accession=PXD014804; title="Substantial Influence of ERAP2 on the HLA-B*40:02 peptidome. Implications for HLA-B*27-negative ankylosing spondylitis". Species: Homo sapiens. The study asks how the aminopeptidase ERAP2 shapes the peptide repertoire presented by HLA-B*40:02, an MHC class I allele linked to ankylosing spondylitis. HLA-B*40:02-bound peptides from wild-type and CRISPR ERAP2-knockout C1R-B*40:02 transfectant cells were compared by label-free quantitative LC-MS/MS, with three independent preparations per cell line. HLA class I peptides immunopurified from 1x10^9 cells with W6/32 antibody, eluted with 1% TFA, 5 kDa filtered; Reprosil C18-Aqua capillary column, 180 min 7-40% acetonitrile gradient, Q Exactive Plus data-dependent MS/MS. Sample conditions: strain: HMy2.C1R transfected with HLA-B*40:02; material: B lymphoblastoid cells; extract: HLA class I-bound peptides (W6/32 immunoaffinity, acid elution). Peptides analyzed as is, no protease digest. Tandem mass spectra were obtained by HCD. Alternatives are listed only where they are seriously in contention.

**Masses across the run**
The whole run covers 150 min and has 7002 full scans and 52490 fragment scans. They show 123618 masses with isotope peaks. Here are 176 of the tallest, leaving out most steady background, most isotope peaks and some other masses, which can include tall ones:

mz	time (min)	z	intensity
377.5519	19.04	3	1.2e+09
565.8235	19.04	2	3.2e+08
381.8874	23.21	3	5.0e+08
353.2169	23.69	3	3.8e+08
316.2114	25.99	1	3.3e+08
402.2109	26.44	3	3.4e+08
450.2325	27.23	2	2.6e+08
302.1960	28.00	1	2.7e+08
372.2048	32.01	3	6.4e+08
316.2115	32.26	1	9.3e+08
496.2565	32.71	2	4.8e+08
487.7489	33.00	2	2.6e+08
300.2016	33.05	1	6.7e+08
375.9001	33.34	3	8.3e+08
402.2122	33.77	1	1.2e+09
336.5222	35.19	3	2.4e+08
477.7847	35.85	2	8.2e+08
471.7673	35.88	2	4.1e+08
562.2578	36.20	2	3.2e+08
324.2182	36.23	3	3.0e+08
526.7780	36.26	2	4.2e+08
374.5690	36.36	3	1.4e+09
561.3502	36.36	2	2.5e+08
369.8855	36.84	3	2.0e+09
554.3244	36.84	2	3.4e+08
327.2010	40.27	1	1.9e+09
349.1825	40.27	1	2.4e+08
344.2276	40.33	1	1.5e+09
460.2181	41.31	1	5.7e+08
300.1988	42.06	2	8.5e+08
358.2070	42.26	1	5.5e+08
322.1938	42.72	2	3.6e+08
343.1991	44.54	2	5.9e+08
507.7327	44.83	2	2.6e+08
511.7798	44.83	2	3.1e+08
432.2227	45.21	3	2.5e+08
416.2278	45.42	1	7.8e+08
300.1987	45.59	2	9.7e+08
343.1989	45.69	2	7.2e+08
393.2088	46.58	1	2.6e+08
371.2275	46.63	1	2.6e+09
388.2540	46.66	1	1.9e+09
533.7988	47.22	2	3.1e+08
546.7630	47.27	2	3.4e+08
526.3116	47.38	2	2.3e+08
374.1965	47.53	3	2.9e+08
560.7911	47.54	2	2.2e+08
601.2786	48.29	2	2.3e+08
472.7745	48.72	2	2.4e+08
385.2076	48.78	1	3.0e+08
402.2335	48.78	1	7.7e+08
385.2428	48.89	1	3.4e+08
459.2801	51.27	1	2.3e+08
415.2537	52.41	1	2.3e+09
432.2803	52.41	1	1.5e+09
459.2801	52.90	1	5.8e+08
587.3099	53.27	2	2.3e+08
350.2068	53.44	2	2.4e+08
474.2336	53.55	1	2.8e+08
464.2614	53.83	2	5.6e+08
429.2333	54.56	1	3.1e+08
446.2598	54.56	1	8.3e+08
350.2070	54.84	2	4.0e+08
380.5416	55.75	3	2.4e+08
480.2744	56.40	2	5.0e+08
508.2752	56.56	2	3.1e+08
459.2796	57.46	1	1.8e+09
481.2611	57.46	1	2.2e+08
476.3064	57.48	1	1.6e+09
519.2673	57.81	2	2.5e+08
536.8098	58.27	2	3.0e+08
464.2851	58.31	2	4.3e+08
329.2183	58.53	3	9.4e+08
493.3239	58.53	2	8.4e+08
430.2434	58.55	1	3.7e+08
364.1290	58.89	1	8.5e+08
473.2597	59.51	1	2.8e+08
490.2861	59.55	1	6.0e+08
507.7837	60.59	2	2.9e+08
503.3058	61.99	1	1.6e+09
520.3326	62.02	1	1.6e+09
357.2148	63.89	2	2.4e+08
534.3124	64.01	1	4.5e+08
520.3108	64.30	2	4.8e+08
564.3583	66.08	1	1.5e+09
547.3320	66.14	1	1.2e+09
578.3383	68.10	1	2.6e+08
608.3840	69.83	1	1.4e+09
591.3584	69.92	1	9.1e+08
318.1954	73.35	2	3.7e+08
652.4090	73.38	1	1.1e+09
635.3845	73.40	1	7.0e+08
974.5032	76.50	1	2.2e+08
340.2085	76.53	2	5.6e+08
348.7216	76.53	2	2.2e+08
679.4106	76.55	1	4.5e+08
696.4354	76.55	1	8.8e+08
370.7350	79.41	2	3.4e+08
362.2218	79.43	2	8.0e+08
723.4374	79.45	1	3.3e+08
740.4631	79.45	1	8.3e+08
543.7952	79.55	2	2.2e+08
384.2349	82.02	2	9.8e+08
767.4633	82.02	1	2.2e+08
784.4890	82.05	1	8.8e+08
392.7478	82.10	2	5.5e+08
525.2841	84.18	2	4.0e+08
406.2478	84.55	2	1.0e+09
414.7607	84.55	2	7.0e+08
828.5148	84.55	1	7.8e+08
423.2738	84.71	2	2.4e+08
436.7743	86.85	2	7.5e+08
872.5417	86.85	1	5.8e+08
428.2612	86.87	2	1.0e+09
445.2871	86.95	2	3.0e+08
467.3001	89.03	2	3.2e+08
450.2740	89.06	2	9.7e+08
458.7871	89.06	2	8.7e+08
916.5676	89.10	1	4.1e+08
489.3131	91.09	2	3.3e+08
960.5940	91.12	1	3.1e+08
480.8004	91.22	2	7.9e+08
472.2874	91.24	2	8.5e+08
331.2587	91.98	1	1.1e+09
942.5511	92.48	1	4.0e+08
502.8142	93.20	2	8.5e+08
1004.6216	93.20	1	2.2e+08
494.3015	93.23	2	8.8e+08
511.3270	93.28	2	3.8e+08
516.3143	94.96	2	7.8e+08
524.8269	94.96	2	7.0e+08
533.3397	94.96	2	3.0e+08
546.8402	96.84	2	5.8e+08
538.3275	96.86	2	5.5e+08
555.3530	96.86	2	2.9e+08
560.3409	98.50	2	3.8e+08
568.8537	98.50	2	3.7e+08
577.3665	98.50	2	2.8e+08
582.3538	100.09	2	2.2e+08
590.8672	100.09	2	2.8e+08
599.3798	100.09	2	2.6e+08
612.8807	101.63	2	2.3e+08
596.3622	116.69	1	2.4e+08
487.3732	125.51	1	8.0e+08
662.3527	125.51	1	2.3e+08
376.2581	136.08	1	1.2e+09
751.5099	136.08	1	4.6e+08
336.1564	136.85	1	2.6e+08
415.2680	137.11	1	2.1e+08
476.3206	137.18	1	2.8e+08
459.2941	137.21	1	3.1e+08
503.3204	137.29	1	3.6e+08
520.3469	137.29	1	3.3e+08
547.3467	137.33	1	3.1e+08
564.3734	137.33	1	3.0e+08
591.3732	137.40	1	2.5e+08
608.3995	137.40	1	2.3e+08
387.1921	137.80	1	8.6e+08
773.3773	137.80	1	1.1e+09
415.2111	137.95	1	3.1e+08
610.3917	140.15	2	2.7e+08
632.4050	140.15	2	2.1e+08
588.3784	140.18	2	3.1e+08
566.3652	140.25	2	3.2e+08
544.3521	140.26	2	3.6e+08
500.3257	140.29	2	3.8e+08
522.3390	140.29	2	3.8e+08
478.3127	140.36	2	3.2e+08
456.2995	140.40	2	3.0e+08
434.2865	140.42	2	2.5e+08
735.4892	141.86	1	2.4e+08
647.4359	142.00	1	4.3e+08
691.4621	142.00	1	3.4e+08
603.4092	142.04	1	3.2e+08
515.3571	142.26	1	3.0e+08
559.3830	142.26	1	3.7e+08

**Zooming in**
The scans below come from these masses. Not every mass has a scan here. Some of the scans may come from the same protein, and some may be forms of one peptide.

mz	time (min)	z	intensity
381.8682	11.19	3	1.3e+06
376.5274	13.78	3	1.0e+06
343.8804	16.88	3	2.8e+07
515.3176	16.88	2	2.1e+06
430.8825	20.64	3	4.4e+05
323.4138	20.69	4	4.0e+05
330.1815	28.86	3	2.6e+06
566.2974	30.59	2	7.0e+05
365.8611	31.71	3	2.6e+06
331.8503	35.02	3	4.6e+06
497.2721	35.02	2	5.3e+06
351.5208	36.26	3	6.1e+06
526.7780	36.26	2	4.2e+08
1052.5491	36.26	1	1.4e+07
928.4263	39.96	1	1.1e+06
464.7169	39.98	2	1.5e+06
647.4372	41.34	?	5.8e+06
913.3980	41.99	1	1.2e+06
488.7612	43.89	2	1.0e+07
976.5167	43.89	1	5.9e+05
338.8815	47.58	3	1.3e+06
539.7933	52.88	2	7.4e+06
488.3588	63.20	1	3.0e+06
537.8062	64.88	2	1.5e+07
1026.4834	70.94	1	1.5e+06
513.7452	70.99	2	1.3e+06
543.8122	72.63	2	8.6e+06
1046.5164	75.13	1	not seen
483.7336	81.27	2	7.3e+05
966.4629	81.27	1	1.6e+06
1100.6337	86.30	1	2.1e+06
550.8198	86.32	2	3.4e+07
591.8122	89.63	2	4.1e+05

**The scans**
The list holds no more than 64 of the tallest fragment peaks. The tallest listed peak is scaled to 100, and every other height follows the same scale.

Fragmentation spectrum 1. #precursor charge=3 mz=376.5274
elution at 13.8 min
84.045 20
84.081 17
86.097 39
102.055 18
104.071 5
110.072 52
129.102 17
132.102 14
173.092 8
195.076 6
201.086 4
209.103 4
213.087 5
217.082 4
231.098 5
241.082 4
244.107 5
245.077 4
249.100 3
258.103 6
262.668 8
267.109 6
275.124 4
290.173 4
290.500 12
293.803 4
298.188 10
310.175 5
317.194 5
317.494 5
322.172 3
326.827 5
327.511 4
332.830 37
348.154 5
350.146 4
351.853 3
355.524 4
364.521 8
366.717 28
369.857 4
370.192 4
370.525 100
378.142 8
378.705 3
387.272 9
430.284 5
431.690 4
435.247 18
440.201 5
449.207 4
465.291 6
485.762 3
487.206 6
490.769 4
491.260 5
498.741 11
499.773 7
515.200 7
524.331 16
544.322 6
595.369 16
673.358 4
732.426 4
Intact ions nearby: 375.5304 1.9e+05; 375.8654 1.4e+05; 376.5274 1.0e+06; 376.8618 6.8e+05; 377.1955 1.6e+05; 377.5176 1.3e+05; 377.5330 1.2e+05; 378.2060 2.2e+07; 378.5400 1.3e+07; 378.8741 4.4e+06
Proposed peptide: EEHHAHRVL
How sure: confident
Alternative assignments: none close
From: Xaa-Arg dipeptidase (PM20D2, Q8IYS1)
Ion assignments: immonium E-H2O 84.05, immonium L/I 86.10, a1 102.06, immonium H 110.07, y1 132.10, int. HA 209.10, a2 231.10, b2-H2O 241.08, b4-H2O^2 258.10, y4^2 262.67, b4^2 267.11, int. HH 275.12, y7^3 290.50, y5^2 298.19, y6^2 366.72, p-H2O^3 370.53, b3-H2O 378.14, y3 387.27, y7^2 435.25, b7-H2O^2 440.20, b7^2 449.21, y8-NH3^2 491.26, b8^2 498.74, y8^2 499.77, b4-H2O 515.20, y4 524.33, y5 595.37, y6 732.43

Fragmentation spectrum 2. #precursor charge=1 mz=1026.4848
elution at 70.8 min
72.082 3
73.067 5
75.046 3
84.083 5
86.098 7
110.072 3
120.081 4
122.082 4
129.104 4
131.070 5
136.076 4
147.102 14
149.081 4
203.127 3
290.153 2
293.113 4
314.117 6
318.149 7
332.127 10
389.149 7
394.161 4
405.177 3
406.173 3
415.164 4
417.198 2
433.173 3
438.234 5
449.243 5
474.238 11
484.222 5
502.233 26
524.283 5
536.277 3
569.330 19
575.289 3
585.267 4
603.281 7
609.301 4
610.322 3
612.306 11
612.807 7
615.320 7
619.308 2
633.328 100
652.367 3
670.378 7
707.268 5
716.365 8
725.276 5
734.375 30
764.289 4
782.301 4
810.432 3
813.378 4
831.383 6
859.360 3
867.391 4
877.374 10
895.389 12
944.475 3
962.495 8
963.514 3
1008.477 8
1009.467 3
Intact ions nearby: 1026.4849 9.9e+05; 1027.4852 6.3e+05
Proposed peptide: YETPSM[Oxidation]GLL
How sure: confident
Alternative assignments: none close
From: Eukaryotic translation initiation factor 3 subunit B (EIF3B, P55884)
Ion assignments: immonium L/I 86.10, immonium Y 136.08, b2 293.11, int. PSM[Oxidation]-H2O 314.12, int. M[Oxidation]GL 318.15, int. PSM[Oxidation] 332.13, int. PSM[Oxidation]G 389.15, b3 394.16, int. SM[Oxidation]GL 405.18, int. TPSM[Oxidation] 433.17, y4 449.24, int. PSM[Oxidation]GL 502.23, y5 536.28, y6-CH4SO 569.33, y6-H2O 615.32, y6 633.33, y7-CH4SO 670.38, b6-H2O 707.27, y7-H2O 716.37, b6 725.28, y7 734.38, b7-H2O 764.29, b7 782.30, b8-CH4SO 831.38, a8 867.39, b8-H2O 877.37, b8 895.39, p-H2O 1008.48

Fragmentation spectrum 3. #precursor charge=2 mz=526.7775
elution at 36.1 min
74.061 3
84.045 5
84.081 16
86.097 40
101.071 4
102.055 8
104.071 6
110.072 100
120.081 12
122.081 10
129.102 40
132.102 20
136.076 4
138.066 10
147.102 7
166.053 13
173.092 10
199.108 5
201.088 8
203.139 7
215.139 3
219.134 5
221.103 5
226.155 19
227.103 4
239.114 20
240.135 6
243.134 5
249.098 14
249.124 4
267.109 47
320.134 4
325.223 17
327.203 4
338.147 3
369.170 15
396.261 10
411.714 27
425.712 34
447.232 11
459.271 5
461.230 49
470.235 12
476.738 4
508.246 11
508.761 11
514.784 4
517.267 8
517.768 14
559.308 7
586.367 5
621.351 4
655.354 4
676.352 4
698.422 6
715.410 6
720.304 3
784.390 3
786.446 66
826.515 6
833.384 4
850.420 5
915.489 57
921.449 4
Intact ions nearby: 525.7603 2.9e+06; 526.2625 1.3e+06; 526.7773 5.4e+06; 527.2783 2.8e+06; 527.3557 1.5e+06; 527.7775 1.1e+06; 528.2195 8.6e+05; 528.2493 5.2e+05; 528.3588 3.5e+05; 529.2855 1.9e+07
Proposed peptide: HEAERNIAL
How sure: confident
Alternative assignments: none close
From: E3 SUMO-protein ligase RanBP2 (RANBP2, P49792) (or a close relative)
Ion assignments: immonium E-H2O 84.05, immonium L/I 86.10, immonium E 102.06, immonium H 110.07, y1 132.10, int. EA-CO 173.09, int. EA 201.09, y2 203.14, a2 239.11, b2-H2O 249.10, b2 267.11, b3-H2O 320.13, b3 338.15, b6^2 369.17, b7^2 425.71, b8^2 461.23, p-H2O^2 517.77, y5 586.37, y6 715.41, b6-NH3 720.30, y7 786.45, b7-NH3 833.38, b7 850.42, y8 915.49, b8 921.45

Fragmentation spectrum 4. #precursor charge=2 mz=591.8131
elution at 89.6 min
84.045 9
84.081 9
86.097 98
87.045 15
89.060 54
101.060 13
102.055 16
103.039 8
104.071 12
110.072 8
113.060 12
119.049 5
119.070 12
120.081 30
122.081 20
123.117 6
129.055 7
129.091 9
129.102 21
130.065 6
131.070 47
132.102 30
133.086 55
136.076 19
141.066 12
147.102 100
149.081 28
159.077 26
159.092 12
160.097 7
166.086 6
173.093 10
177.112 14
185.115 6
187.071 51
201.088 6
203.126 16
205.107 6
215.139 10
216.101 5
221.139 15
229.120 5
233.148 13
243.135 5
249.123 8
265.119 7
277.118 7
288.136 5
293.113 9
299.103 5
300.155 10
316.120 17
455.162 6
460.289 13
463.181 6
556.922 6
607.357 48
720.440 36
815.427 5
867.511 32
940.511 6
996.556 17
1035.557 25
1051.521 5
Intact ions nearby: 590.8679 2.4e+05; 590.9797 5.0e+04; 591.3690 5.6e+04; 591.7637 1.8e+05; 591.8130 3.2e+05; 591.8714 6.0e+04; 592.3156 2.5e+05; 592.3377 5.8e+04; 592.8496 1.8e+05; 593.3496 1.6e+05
Proposed peptide: GEEFLFRTAL
How sure: confident
Alternative assignments: none close
From: TBC1 domain family member 14 (TBC1D14, Q9P2M4)
Ion assignments: immonium E-H2O 84.05, immonium L/I 86.10, immonium E 102.06, immonium F 120.08, y1 132.10, a2 159.08, b2 187.07, y4 460.29, b4 463.18, y5 607.36, y6 720.44, y7 867.51, y8 996.56, b9 1051.52

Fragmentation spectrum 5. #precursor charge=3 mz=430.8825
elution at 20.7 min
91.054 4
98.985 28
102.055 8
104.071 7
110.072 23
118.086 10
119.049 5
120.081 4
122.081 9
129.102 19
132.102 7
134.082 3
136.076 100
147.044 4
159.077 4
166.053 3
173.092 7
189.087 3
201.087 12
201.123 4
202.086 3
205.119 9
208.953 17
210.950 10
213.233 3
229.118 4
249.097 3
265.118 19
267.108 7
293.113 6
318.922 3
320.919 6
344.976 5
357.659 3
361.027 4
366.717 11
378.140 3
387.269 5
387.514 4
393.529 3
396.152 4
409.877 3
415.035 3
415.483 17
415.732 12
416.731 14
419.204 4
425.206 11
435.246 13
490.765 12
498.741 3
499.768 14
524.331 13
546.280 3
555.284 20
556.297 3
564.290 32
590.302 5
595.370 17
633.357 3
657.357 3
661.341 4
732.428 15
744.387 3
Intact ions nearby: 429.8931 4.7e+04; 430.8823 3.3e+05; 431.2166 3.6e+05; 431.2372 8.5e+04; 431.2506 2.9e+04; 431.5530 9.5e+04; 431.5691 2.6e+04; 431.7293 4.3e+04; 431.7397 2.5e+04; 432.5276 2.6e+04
Against scan 1, this peptide measures about 163.07 Da heavier. The peaks in common include scan 1's y1, y3, y4, y5, y6, y6^2, y7^2 and y8^2.
Proposed peptide: YEEHHAHRVL
How sure: confident
Alternative assignments: none close
From: Xaa-Arg dipeptidase (PM20D2, Q8IYS1)
Ion assignments: immonium E 102.06, immonium H 110.07, y1 132.10, immonium Y 136.08, int. EH-H2O 249.10, a2 265.12, int. EH 267.11, b2 293.11, y6^2 366.72, int. EEH-H2O 378.14, y3 387.27, int. EEH 396.15, p-NH3^3 425.21, y7^2 435.25, y8-H2O^2 490.77, y8^2 499.77, y4 524.33, y9-H2O^2 555.28, y9^2 564.29, y5 595.37, y6 732.43

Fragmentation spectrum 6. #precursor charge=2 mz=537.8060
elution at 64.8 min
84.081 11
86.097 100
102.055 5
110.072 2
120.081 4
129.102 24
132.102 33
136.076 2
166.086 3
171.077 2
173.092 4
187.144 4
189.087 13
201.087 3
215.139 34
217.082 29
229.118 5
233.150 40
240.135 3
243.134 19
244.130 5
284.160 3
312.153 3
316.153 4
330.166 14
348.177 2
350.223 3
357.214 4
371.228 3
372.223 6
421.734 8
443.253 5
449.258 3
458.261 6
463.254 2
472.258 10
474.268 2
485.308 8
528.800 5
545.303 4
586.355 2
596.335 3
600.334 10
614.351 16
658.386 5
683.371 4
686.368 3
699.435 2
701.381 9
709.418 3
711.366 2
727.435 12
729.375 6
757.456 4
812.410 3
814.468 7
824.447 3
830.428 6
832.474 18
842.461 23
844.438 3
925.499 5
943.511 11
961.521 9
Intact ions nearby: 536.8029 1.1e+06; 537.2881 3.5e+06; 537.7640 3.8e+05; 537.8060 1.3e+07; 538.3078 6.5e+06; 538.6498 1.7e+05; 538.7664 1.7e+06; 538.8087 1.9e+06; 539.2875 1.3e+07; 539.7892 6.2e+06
Proposed peptide: LEKSGVLDTL
How sure: confident
Alternative assignments: none close
From: c-Myc-binding protein (MYCBP, Q99417)
Ion assignments: immonium K-NH3 84.08, immonium L/I 86.10, immonium E 102.06, y1 132.10, int. DT-CO 189.09, a2 215.14, int. DT 217.08, int. LD 229.12, y2 233.15, b2 243.13, int. SGV 244.13, y3-H2O 330.17, y3 348.18, int. SGVL 357.21, b3 371.23, int. KSGV 372.22, b8^2 421.73, y4-H2O 443.25, b4 458.26, b9-H2O^2 463.25, b9^2 472.26, p-H2O^2 528.80, a6 586.36, b6-H2O 596.34, b6 614.35, y7-H2O 686.37, b7-H2O 709.42, b7 727.44, y8-H2O 814.47, b8-H2O 824.45, y8 832.47, b8 842.46, b9-H2O 925.50, b9 943.51, y9 961.52

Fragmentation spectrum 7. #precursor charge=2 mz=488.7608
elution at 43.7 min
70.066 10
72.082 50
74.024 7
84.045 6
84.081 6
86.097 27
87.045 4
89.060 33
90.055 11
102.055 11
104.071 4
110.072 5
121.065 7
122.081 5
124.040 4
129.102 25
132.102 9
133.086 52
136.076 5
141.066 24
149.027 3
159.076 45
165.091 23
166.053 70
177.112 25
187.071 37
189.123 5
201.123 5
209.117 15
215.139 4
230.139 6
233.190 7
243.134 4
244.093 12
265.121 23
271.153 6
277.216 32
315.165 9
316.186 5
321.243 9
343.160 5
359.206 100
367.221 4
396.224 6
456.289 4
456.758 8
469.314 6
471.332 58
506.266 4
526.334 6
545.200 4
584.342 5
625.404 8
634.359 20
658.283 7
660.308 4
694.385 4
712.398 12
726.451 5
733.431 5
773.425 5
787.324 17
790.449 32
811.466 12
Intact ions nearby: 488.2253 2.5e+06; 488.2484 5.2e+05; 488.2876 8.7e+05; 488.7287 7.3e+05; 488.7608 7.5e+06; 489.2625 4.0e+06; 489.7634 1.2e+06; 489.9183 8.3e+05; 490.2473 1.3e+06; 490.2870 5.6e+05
Proposed peptide: GEGVKLQVM[Oxidation]
How sure: confident
Alternative assignments: none close
From: Lysine--tRNA ligase (KARS1, Q15046)
Ion assignments: immonium V 72.08, immonium E-H2O 84.05, immonium K-NH3 84.08, immonium L/I 86.10, immonium E 102.06, a2 159.08, y1 166.05, b2 187.07, y2-CH4SO 201.12, b3 244.09, y2 265.12, a4 315.17, b4 343.16, y6^2 367.22, p-CH4SO^2 456.76, int. VKLQ 469.31, y4 506.27, b6 584.34, y5 634.36, b7-H2O 694.39, b7 712.40, y7-CH4SO 726.45, y6 733.43, y7-NH3 773.43, y7 790.45, b8 811.47

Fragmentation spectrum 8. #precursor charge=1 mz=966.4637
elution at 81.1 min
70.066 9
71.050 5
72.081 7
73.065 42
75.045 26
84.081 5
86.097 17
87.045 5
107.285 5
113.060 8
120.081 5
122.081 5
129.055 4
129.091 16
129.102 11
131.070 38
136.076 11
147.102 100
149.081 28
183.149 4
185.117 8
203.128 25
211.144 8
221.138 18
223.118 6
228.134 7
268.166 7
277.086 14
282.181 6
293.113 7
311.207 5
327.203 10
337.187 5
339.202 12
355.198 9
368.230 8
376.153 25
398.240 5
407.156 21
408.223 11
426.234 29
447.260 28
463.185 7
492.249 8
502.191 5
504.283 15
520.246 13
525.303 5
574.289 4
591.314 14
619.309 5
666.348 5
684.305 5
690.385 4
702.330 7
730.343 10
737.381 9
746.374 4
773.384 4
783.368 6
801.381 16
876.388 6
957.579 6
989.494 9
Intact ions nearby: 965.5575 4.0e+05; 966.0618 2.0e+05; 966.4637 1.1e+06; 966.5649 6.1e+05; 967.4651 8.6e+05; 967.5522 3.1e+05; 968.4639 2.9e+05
Proposed peptide: M[Oxidation]EVSGPLAF
How sure: confident
Alternative assignments: none close
From: G-protein coupled receptor 15 (GPR15, P49685)
Ion assignments: immonium P 70.07, immonium V 72.08, immonium L/I 86.10, immonium F 120.08, int. GPL 268.17, b2 277.09, int. PLA 282.18, int. GPLA 339.20, int. SGPL 355.20, b3 376.15, y4 447.26, b4 463.19, b5-H2O 502.19, y5 504.28, y6 591.31, b7-CH4SO 666.35, y7 690.39, b7 730.34, b8-CH4SO 737.38, a8 773.38, b8-H2O 783.37, b8 801.38

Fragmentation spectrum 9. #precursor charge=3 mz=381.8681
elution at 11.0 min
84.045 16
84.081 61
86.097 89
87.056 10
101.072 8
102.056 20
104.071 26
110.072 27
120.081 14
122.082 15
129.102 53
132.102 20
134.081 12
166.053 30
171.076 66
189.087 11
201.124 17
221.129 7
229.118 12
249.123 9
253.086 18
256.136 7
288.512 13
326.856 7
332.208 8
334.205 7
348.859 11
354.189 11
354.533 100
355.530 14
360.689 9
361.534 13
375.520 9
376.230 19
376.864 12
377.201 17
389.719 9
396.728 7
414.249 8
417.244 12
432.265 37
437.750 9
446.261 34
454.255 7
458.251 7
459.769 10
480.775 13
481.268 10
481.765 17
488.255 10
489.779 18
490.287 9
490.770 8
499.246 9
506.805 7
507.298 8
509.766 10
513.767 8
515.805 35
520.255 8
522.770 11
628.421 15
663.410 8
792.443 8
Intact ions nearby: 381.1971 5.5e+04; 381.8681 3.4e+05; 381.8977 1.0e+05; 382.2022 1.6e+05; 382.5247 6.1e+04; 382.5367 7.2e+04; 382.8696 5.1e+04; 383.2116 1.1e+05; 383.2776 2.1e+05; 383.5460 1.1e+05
Proposed peptide: VEKRHQISM[Oxidation]
How sure: probable
Alternative assignments: none close
From: DENN domain-containing protein 2D (DENND2D, Q9H6A0)
Ion assignments: immonium E-H2O 84.05, immonium K-NH3 84.08, immonium L/I 86.10, immonium Q 101.07, immonium E 102.06, immonium H 110.07, y1 166.05, y2-CH4SO 189.09, a2 201.12, b2 229.12, y2 253.09, b6^2 389.72, int. EKR 414.25, b7-NH3^2 437.75, b7^2 446.26, b8-H2O^2 480.78, b8-NH3^2 481.27, b8^2 489.78, y8-CH4SO^2 490.77, y8-H2O^2 513.77, y8^2 522.77

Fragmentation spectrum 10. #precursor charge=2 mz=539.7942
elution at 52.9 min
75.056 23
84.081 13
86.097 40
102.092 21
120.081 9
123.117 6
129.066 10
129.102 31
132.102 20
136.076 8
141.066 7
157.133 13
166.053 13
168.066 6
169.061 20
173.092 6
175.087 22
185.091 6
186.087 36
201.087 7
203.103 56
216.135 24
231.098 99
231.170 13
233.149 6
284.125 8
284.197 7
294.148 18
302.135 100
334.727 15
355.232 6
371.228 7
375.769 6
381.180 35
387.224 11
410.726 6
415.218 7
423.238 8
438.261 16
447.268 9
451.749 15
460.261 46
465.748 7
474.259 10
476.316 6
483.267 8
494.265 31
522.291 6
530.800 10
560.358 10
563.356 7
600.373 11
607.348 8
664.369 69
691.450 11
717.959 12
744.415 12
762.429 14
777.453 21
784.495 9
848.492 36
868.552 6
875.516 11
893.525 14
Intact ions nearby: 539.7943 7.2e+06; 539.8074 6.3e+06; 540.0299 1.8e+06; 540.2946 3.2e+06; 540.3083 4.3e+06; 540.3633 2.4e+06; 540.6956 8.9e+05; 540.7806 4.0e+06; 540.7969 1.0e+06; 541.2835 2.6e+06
Proposed peptide: TEAIGIISKM[Oxidation]
How sure: confident
Alternative assignments: none close
From: Condensin complex subunit 1 (NCAPD2, Q15021)
Ion assignments: immonium K-NH3 84.08, immonium L/I 86.10, y1 166.05, int. EA-CO 173.09, int. EA 201.09, a2 203.10, int. SK 216.14, b2 231.10, b3-H2O 284.13, int. IGI 284.20, y2 294.15, b3 302.14, int. AIGI 355.23, int. GIIS 371.23, y3 381.18, a4 387.22, b4 415.22, y4 494.27, y6-CH4SO 600.37, y5 607.35, y6 664.37, y7 777.45, y8-CH4SO 784.50, y8 848.49

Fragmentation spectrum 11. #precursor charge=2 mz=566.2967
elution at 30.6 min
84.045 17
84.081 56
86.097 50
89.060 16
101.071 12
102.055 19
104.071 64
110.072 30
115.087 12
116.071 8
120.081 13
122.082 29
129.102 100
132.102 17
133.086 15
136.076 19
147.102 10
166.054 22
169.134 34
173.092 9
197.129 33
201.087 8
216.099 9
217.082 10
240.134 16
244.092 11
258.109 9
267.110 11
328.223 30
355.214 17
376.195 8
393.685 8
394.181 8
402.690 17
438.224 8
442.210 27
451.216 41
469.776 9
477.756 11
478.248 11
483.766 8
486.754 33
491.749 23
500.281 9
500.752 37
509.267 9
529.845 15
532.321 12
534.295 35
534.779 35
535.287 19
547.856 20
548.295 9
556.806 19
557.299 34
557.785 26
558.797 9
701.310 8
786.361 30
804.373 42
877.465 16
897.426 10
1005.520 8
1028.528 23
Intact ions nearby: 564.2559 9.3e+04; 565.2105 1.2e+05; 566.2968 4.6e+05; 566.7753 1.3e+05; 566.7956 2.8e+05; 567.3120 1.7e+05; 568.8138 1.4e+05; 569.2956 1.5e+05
Proposed peptide: NEEKRLPVM[Oxidation]
How sure: possible
Alternative assignments: none close
From: Dolichyl-phosphate beta-glucosyltransferase (ALG5, Q9Y673), if the peptide is right
Ion assignments: immonium E-H2O 84.05, immonium K-NH3 84.08, immonium L/I 86.10, immonium E 102.06, y1 166.05, a2 216.10, b2 244.09, b8^2 483.77, y8-NH3^2 500.75, y8^2 509.27, p-CH4SO^2 534.30, p-H2O^2 557.30, p-NH3^2 557.79

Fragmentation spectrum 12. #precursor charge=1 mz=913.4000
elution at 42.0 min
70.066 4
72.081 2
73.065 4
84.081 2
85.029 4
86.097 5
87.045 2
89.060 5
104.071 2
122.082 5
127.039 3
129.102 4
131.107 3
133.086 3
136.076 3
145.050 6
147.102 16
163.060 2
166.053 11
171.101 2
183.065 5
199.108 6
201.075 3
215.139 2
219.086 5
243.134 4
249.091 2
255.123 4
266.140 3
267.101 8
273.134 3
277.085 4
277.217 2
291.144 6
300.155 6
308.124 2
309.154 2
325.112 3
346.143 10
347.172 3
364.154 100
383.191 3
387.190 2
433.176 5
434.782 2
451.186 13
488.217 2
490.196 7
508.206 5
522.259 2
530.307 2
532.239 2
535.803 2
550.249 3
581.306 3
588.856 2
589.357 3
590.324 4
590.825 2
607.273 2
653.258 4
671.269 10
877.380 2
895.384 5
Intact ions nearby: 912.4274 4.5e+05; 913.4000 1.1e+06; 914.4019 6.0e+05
Proposed peptide: LEYGSPTM[Oxidation]
How sure: confident
Alternative assignments: none close
From: Protein chibby homolog 1 (CBY1, Q9Y3M2)
Ion assignments: immonium P 70.07, immonium L/I 86.10, immonium Y 136.08, y1 166.05, int. PT 199.11, a2 215.14, b2 243.13, y2-H2O 249.09, y2 267.10, y3-CH4SO 300.16, int. YGS 308.12, y3-H2O 346.14, y3 364.15, y4-CH4SO 387.19, y4-H2O 433.18, y4 451.19, y5-H2O 490.20, y5 508.21, a5 522.26, b5-H2O 532.24, b5 550.25, y6-CH4SO 607.27, y6-H2O 653.26, y6 671.27, p-H2O 895.38

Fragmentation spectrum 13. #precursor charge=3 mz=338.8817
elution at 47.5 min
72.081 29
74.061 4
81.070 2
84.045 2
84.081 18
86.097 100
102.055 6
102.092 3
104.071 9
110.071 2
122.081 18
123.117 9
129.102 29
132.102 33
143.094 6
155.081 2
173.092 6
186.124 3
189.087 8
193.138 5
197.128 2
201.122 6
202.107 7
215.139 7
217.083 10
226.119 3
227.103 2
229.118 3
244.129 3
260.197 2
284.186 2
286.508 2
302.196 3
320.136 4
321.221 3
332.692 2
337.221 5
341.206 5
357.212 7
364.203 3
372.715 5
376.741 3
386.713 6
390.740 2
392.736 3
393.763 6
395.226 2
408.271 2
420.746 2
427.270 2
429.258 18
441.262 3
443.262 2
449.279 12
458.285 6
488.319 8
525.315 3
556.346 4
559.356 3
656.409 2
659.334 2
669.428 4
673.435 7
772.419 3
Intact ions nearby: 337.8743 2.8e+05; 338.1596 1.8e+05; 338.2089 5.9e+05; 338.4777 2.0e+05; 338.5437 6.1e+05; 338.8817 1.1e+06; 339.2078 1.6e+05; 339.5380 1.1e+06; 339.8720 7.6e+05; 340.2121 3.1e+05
Proposed peptide: VELGKTRVL
How sure: confident
Alternative assignments: none close
From: Exosome complex component RRP45 (EXOSC9, Q06265)
Ion assignments: immonium V 72.08, immonium T 74.06, immonium E-H2O 84.05, immonium K-NH3 84.08, immonium L/I 86.10, immonium E 102.06, y1 132.10, int. GK 186.12, a2 201.12, b2 229.12, y6^2 337.22, b7^2 392.74, y7^2 393.76, y8-H2O^2 449.28, y8^2 458.29, y4 488.32, y6-NH3 656.41, y6 673.44

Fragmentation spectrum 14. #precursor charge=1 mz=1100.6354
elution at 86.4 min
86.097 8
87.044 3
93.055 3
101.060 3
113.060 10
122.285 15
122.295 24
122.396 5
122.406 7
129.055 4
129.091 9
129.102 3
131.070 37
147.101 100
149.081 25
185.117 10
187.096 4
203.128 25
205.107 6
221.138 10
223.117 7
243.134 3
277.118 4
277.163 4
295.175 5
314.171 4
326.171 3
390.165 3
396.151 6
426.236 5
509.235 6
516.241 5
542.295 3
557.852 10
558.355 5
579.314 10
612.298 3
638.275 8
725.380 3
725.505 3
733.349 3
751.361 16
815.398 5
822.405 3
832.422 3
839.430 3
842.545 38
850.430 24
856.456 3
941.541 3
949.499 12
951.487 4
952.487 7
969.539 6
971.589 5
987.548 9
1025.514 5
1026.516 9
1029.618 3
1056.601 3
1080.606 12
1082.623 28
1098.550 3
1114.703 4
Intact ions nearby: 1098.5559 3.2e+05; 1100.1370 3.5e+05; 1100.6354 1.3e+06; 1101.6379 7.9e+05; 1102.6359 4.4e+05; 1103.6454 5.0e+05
Proposed peptide: EETRLLNIL
How sure: confident
Alternative assignments: none close
From: Condensin complex subunit 1 (NCAPD2, Q15021)
Ion assignments: immonium L/I 86.10, b4 516.24, b5-NH3 612.30, b6-NH3 725.38, b7-NH3 839.43, y7 842.55, b7 856.46, a8 941.54, b8 969.54, y8 971.59, p-H2O 1082.62

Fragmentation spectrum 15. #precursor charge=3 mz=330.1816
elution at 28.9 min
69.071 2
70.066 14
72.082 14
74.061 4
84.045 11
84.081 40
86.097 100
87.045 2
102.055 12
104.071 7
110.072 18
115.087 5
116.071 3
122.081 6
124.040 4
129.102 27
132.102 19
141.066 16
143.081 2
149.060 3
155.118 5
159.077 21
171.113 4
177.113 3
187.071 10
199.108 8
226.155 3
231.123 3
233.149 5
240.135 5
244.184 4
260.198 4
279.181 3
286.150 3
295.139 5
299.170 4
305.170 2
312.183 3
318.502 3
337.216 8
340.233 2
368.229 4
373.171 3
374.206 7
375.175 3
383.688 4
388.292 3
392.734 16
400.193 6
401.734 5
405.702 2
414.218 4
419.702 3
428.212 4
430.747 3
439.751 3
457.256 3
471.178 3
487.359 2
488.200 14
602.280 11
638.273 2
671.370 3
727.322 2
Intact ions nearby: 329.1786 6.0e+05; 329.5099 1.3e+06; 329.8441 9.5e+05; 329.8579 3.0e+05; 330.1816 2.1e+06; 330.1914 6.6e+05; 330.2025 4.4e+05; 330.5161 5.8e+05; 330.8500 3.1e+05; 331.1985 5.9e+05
Proposed peptide: GEEGEVKKL
How sure: confident
Alternative assignments: none close
From: Protein SCAF11 (SCAF11, Q99590)
Ion assignments: immonium V 72.08, immonium E-H2O 84.05, immonium K-NH3 84.08, immonium L/I 86.10, immonium E 102.06, y1 132.10, a2 159.08, b2 187.07, y4^2 244.18, y2 260.20, y6^2 337.22, y3 388.29, y7-H2O^2 392.73, y7^2 401.73, y8-H2O^2 457.26, y4 487.36

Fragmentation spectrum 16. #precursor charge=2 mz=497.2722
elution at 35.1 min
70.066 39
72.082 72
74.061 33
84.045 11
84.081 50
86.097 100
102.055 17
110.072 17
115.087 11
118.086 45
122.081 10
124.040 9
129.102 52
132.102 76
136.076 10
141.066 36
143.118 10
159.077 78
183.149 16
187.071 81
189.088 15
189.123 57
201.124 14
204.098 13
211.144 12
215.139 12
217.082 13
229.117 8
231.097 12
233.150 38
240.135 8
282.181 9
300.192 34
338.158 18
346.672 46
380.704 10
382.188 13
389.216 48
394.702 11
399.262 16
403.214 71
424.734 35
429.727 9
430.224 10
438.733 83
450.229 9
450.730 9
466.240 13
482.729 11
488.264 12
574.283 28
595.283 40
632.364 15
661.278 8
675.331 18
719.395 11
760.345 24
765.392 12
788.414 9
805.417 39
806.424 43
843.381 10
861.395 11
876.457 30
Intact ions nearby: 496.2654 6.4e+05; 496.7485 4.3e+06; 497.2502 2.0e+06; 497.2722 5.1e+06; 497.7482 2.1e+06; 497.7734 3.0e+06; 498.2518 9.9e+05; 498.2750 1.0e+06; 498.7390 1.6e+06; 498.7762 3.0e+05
Proposed peptide: KEAHEPLAV
How sure: confident
Alternative assignments: none close
From: Nucleolar protein 58 (NOP58, Q9Y2X3)
Ion assignments: immonium P 70.07, immonium V 72.08, immonium E-H2O 84.05, immonium K-NH3 84.08, immonium L/I 86.10, immonium E 102.06, immonium H 110.07, y1 118.09, int. PL-CO 183.15, y2 189.12, int. PL 211.14, b2-H2O 240.14, int. PLA 282.18, b6-NH3^2 338.16, b6^2 346.67, b7-NH3^2 394.70, y4 399.26, b7^2 403.21, b8-H2O^2 429.73, b8^2 438.73, b4 466.24, p-H2O^2 488.26, b5 595.28, b7 805.42, b8 876.46

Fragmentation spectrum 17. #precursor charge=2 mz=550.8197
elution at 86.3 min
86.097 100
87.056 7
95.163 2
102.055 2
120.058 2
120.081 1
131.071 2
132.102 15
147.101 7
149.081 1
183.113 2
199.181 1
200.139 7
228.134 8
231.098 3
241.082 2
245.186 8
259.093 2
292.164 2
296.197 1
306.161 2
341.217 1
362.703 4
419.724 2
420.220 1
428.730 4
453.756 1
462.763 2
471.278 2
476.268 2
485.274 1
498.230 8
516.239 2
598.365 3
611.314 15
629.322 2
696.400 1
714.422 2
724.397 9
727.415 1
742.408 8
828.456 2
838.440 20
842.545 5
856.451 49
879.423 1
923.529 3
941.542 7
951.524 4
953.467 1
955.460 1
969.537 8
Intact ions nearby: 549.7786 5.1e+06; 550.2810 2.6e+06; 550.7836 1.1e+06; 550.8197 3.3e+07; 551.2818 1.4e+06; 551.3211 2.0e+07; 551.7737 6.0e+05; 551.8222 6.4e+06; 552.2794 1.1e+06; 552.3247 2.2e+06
Same neutral mass as scan 14, at another charge and at about the same time. Shared peaks include scan 14's b4, b7, b8 and y7.
Proposed peptide: EETRLLNIL
How sure: confident
Alternative assignments: none close
From: Condensin complex subunit 1 (NCAPD2, Q15021)
Ion assignments: immonium L/I 86.10, immonium N 87.06, a1 102.06, y1 132.10, int. LN-CO 200.14, int. LN 228.13, a2 231.10, b2-H2O 241.08, y2 245.19, b2 259.09, b5-H2O^2 306.16, y3-H2O 341.22, b6-H2O^2 362.70, b7-H2O^2 419.72, b7-NH3^2 420.22, b7^2 428.73, b8-H2O^2 476.27, b8^2 485.27, b4-H2O 498.23, b4 516.24, b5-H2O 611.31, b5 629.32, b6-H2O 724.40, b6 742.41, a7 828.46, b7-H2O 838.44, y7 842.55, b7 856.45, a8 941.54, b8-H2O 951.52, b8 969.54

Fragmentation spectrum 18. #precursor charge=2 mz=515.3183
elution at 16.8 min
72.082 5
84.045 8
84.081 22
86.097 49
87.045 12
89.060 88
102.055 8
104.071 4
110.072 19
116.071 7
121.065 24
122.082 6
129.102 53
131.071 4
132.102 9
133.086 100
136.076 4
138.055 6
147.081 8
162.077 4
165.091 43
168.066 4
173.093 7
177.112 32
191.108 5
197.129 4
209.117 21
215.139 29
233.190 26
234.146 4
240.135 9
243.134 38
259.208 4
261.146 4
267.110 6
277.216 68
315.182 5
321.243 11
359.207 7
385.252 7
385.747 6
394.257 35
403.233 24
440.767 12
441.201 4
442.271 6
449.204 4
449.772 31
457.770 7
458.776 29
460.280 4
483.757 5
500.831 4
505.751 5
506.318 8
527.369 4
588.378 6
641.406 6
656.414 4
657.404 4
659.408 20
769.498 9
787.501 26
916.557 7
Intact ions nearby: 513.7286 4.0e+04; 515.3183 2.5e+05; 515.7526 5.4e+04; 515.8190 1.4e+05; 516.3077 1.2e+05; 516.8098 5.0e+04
Proposed peptide: LEKAKAKEL
How sure: confident
Alternative assignments: none close
From: Large ribosomal subunit protein eL8 (RPL7A, P62424)
Ion assignments: immonium E-H2O 84.05, immonium K-NH3 84.08, immonium L/I 86.10, immonium E 102.06, y1 132.10, a2 215.14, b2 243.13, y2 261.15, b7^2 385.25, y7-NH3^2 385.75, y7^2 394.26, b8-H2O^2 440.77, b4 442.27, b8^2 449.77, y8^2 458.78, y4 460.28, p-H2O^2 506.32, y5 588.38, b6 641.41, y6 659.41, b7 769.50, y7 787.50, y8 916.56

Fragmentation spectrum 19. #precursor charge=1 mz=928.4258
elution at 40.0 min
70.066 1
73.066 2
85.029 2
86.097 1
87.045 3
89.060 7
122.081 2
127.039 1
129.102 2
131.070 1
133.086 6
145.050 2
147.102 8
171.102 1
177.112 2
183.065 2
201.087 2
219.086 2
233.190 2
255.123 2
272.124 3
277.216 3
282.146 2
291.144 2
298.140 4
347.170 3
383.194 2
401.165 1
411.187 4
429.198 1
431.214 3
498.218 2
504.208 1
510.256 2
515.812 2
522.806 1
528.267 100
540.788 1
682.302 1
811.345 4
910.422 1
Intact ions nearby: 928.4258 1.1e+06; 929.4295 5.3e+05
Proposed peptide: AEAEPPSEV
How sure: confident
Alternative assignments: none close
From: Exosome complex component RRP45 (EXOSC9, Q06265)
Ion assignments: immonium P 70.07, b2 201.09, b3 272.12, int. PPS 282.15, int. AEP 298.14, b4 401.17, int. EPPS 411.19, y4 431.21, b5 498.22, y5-H2O 510.26, y5 528.27, b7 682.30, b8 811.35, p-H2O 910.42

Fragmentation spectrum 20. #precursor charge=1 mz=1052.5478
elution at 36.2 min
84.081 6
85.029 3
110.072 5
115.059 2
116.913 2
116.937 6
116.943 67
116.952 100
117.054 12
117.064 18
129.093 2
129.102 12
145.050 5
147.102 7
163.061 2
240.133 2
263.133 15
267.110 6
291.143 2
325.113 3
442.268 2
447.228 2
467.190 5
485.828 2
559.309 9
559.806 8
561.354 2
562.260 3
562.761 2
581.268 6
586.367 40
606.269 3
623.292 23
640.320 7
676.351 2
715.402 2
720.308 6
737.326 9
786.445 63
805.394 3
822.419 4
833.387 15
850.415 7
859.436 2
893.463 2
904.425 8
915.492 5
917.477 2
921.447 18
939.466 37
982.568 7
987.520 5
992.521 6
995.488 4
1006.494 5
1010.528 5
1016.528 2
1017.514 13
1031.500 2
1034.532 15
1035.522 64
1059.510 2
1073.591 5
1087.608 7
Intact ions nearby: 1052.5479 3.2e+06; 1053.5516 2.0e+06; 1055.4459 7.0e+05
Same neutral mass as scan 3, in a different charge state and at about the same time. Shared peaks include scan 3's b2, b7, b8, y5, y6, y7 and y8.
Proposed peptide: HEAERNIAL
How sure: confident
Alternative assignments: none close
From: E3 SUMO-protein ligase RanBP2 (RANBP2, P49792) (or a close relative)
Ion assignments: immonium H 110.07, b2 267.11, b4 467.19, y5 586.37, b5-NH3 606.27, b5 623.29, y6 715.40, b6-NH3 720.31, b6 737.33, y7 786.45, a7 822.42, b7-NH3 833.39, b7 850.42, a8 893.46, b8-NH3 904.43, y8 915.49, b8 921.45, p-H2O 1034.53, p-NH3 1035.52

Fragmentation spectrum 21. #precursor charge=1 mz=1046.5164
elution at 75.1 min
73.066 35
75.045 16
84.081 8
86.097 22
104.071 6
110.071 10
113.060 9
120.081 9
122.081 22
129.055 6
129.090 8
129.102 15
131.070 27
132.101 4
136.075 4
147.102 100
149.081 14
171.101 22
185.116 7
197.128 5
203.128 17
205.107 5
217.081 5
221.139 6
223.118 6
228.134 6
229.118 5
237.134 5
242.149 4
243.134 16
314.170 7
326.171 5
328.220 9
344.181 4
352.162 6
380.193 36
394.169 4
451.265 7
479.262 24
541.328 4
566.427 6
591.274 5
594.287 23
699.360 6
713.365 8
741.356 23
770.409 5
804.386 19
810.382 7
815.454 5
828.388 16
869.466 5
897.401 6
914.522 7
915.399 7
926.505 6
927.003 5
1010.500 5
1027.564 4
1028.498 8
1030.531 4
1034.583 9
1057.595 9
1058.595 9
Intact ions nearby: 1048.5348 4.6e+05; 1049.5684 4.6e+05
Proposed peptide: LEHVDFSSL
How sure: confident
Alternative assignments: none close
From: DENN domain-containing protein 2D (DENND2D, Q9H6A0)
Ion assignments: immonium L/I 86.10, immonium H 110.07, immonium F 120.08, y1 132.10, b2 243.13, int. HVD 352.16, b3 380.19, a4 451.27, b4 479.26, b5 594.29, a6 713.37, b6 741.36, y7 804.39, b7-H2O 810.38, b7 828.39, b8-H2O 897.40, p-H2O 1028.50

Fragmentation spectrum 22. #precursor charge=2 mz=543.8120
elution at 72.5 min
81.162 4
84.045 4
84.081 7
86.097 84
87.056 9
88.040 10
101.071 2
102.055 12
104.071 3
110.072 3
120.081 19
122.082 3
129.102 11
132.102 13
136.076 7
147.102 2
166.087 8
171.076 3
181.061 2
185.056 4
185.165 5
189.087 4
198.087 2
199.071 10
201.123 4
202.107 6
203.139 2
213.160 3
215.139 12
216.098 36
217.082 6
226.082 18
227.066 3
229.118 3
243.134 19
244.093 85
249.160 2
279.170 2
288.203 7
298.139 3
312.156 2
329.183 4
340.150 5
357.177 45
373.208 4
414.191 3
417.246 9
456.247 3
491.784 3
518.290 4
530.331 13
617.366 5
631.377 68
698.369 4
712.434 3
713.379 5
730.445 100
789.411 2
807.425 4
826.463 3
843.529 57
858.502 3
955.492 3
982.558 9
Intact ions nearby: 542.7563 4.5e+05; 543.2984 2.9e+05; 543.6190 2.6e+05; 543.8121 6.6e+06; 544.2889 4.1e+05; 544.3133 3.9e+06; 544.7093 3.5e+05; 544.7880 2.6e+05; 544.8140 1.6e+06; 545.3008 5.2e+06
Proposed peptide: NEIVTLERL
How sure: possible
Alternative assignments: NEIVTIERL [possible]
Leucine and isoleucine cannot be told apart here.
From: RNA-binding protein FXR2 (FXR2, P51116) (or a close relative)
Ion assignments (best match): immonium E-H2O 84.05, immonium L/I 86.10, a1 87.06, immonium E 102.06, y1 132.10, int. IV-CO 185.17, int. VT 201.12, int. IV 213.16, int. TL 215.14, a2 216.10, b2-H2O 226.08, b2-NH3 227.07, int. EI 243.13, b2 244.09, y2 288.20, a3 329.18, b3-NH3 340.15, b3 357.18, y3 417.25, b4 456.25, y4 530.33, y5 631.38, y6-H2O 712.43, y6 730.45, y7 843.53

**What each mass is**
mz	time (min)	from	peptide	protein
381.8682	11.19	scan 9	VEKRHQISM[Oxidation]	DENND2D
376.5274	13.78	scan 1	EEHHAHRVL	PM20D2
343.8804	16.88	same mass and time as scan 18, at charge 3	LEKAKAKEL	RPL7A
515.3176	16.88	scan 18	LEKAKAKEL	RPL7A
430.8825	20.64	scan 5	YEEHHAHRVL	PM20D2
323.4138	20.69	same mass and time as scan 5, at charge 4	YEEHHAHRVL	PM20D2
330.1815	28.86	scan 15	GEEGEVKKL	SCAF11
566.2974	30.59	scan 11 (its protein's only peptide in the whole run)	NEEKRLPVM[Oxidation] (only a guess)	ALG5, if the peptide is right (rests on one peptide)
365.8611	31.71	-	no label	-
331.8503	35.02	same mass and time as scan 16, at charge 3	KEAHEPLAV	NOP58
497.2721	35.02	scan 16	KEAHEPLAV	NOP58
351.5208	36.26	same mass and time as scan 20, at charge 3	HEAERNIAL	RANBP2 (or a close relative)
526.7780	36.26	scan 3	HEAERNIAL	RANBP2 (or a close relative)
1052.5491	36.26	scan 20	HEAERNIAL	RANBP2 (or a close relative)
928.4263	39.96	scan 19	AEAEPPSEV	EXOSC9
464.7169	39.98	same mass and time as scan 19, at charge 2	AEAEPPSEV	EXOSC9
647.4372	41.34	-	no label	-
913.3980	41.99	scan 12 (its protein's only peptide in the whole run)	LEYGSPTM[Oxidation]	CBY1 (rests on one peptide)
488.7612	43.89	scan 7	GEGVKLQVM[Oxidation]	KARS1
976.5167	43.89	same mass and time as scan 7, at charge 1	GEGVKLQVM[Oxidation]	KARS1
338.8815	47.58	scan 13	VELGKTRVL	EXOSC9
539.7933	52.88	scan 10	TEAIGIISKM[Oxidation]	NCAPD2
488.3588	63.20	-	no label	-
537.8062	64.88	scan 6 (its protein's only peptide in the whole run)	LEKSGVLDTL	MYCBP (rests on one peptide)
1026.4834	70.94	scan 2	YETPSM[Oxidation]GLL	EIF3B
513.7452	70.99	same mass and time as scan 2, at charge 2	YETPSM[Oxidation]GLL	EIF3B
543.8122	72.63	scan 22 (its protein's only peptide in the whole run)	NEIVTLERL (I or L uncertain)	FXR2 (or a close relative) (rests on one peptide)
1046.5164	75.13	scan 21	LEHVDFSSL	DENND2D
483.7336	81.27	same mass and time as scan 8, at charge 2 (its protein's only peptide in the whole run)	M[Oxidation]EVSGPLAF	GPR15 (rests on one peptide)
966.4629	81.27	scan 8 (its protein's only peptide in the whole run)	M[Oxidation]EVSGPLAF	GPR15 (rests on one peptide)
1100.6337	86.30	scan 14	EETRLLNIL	NCAPD2
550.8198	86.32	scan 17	EETRLLNIL	NCAPD2
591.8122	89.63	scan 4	GEEFLFRTAL	TBC1D14

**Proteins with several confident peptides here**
- Scans 1 and 5: 2 peptides of Xaa-Arg dipeptidase (PM20D2, Q8IYS1). These scans cover residues 53-62 of its 436 residues.
- Scans 9 and 21: 2 peptides of DENN domain-containing protein 2D (DENND2D, Q9H6A0). These scans cover residues 173-181 and 227-235 of its 471 residues.
- Scans 10, 14 and 17: 2 peptides of Condensin complex subunit 1 (NCAPD2, Q15021). These scans cover residues 558-566 and 635-644 of its 1401 residues.
- Scans 13 and 19: 2 peptides of Exosome complex component RRP45 (EXOSC9, Q06265). These scans cover residues 48-56 and 317-325 of its 439 residues.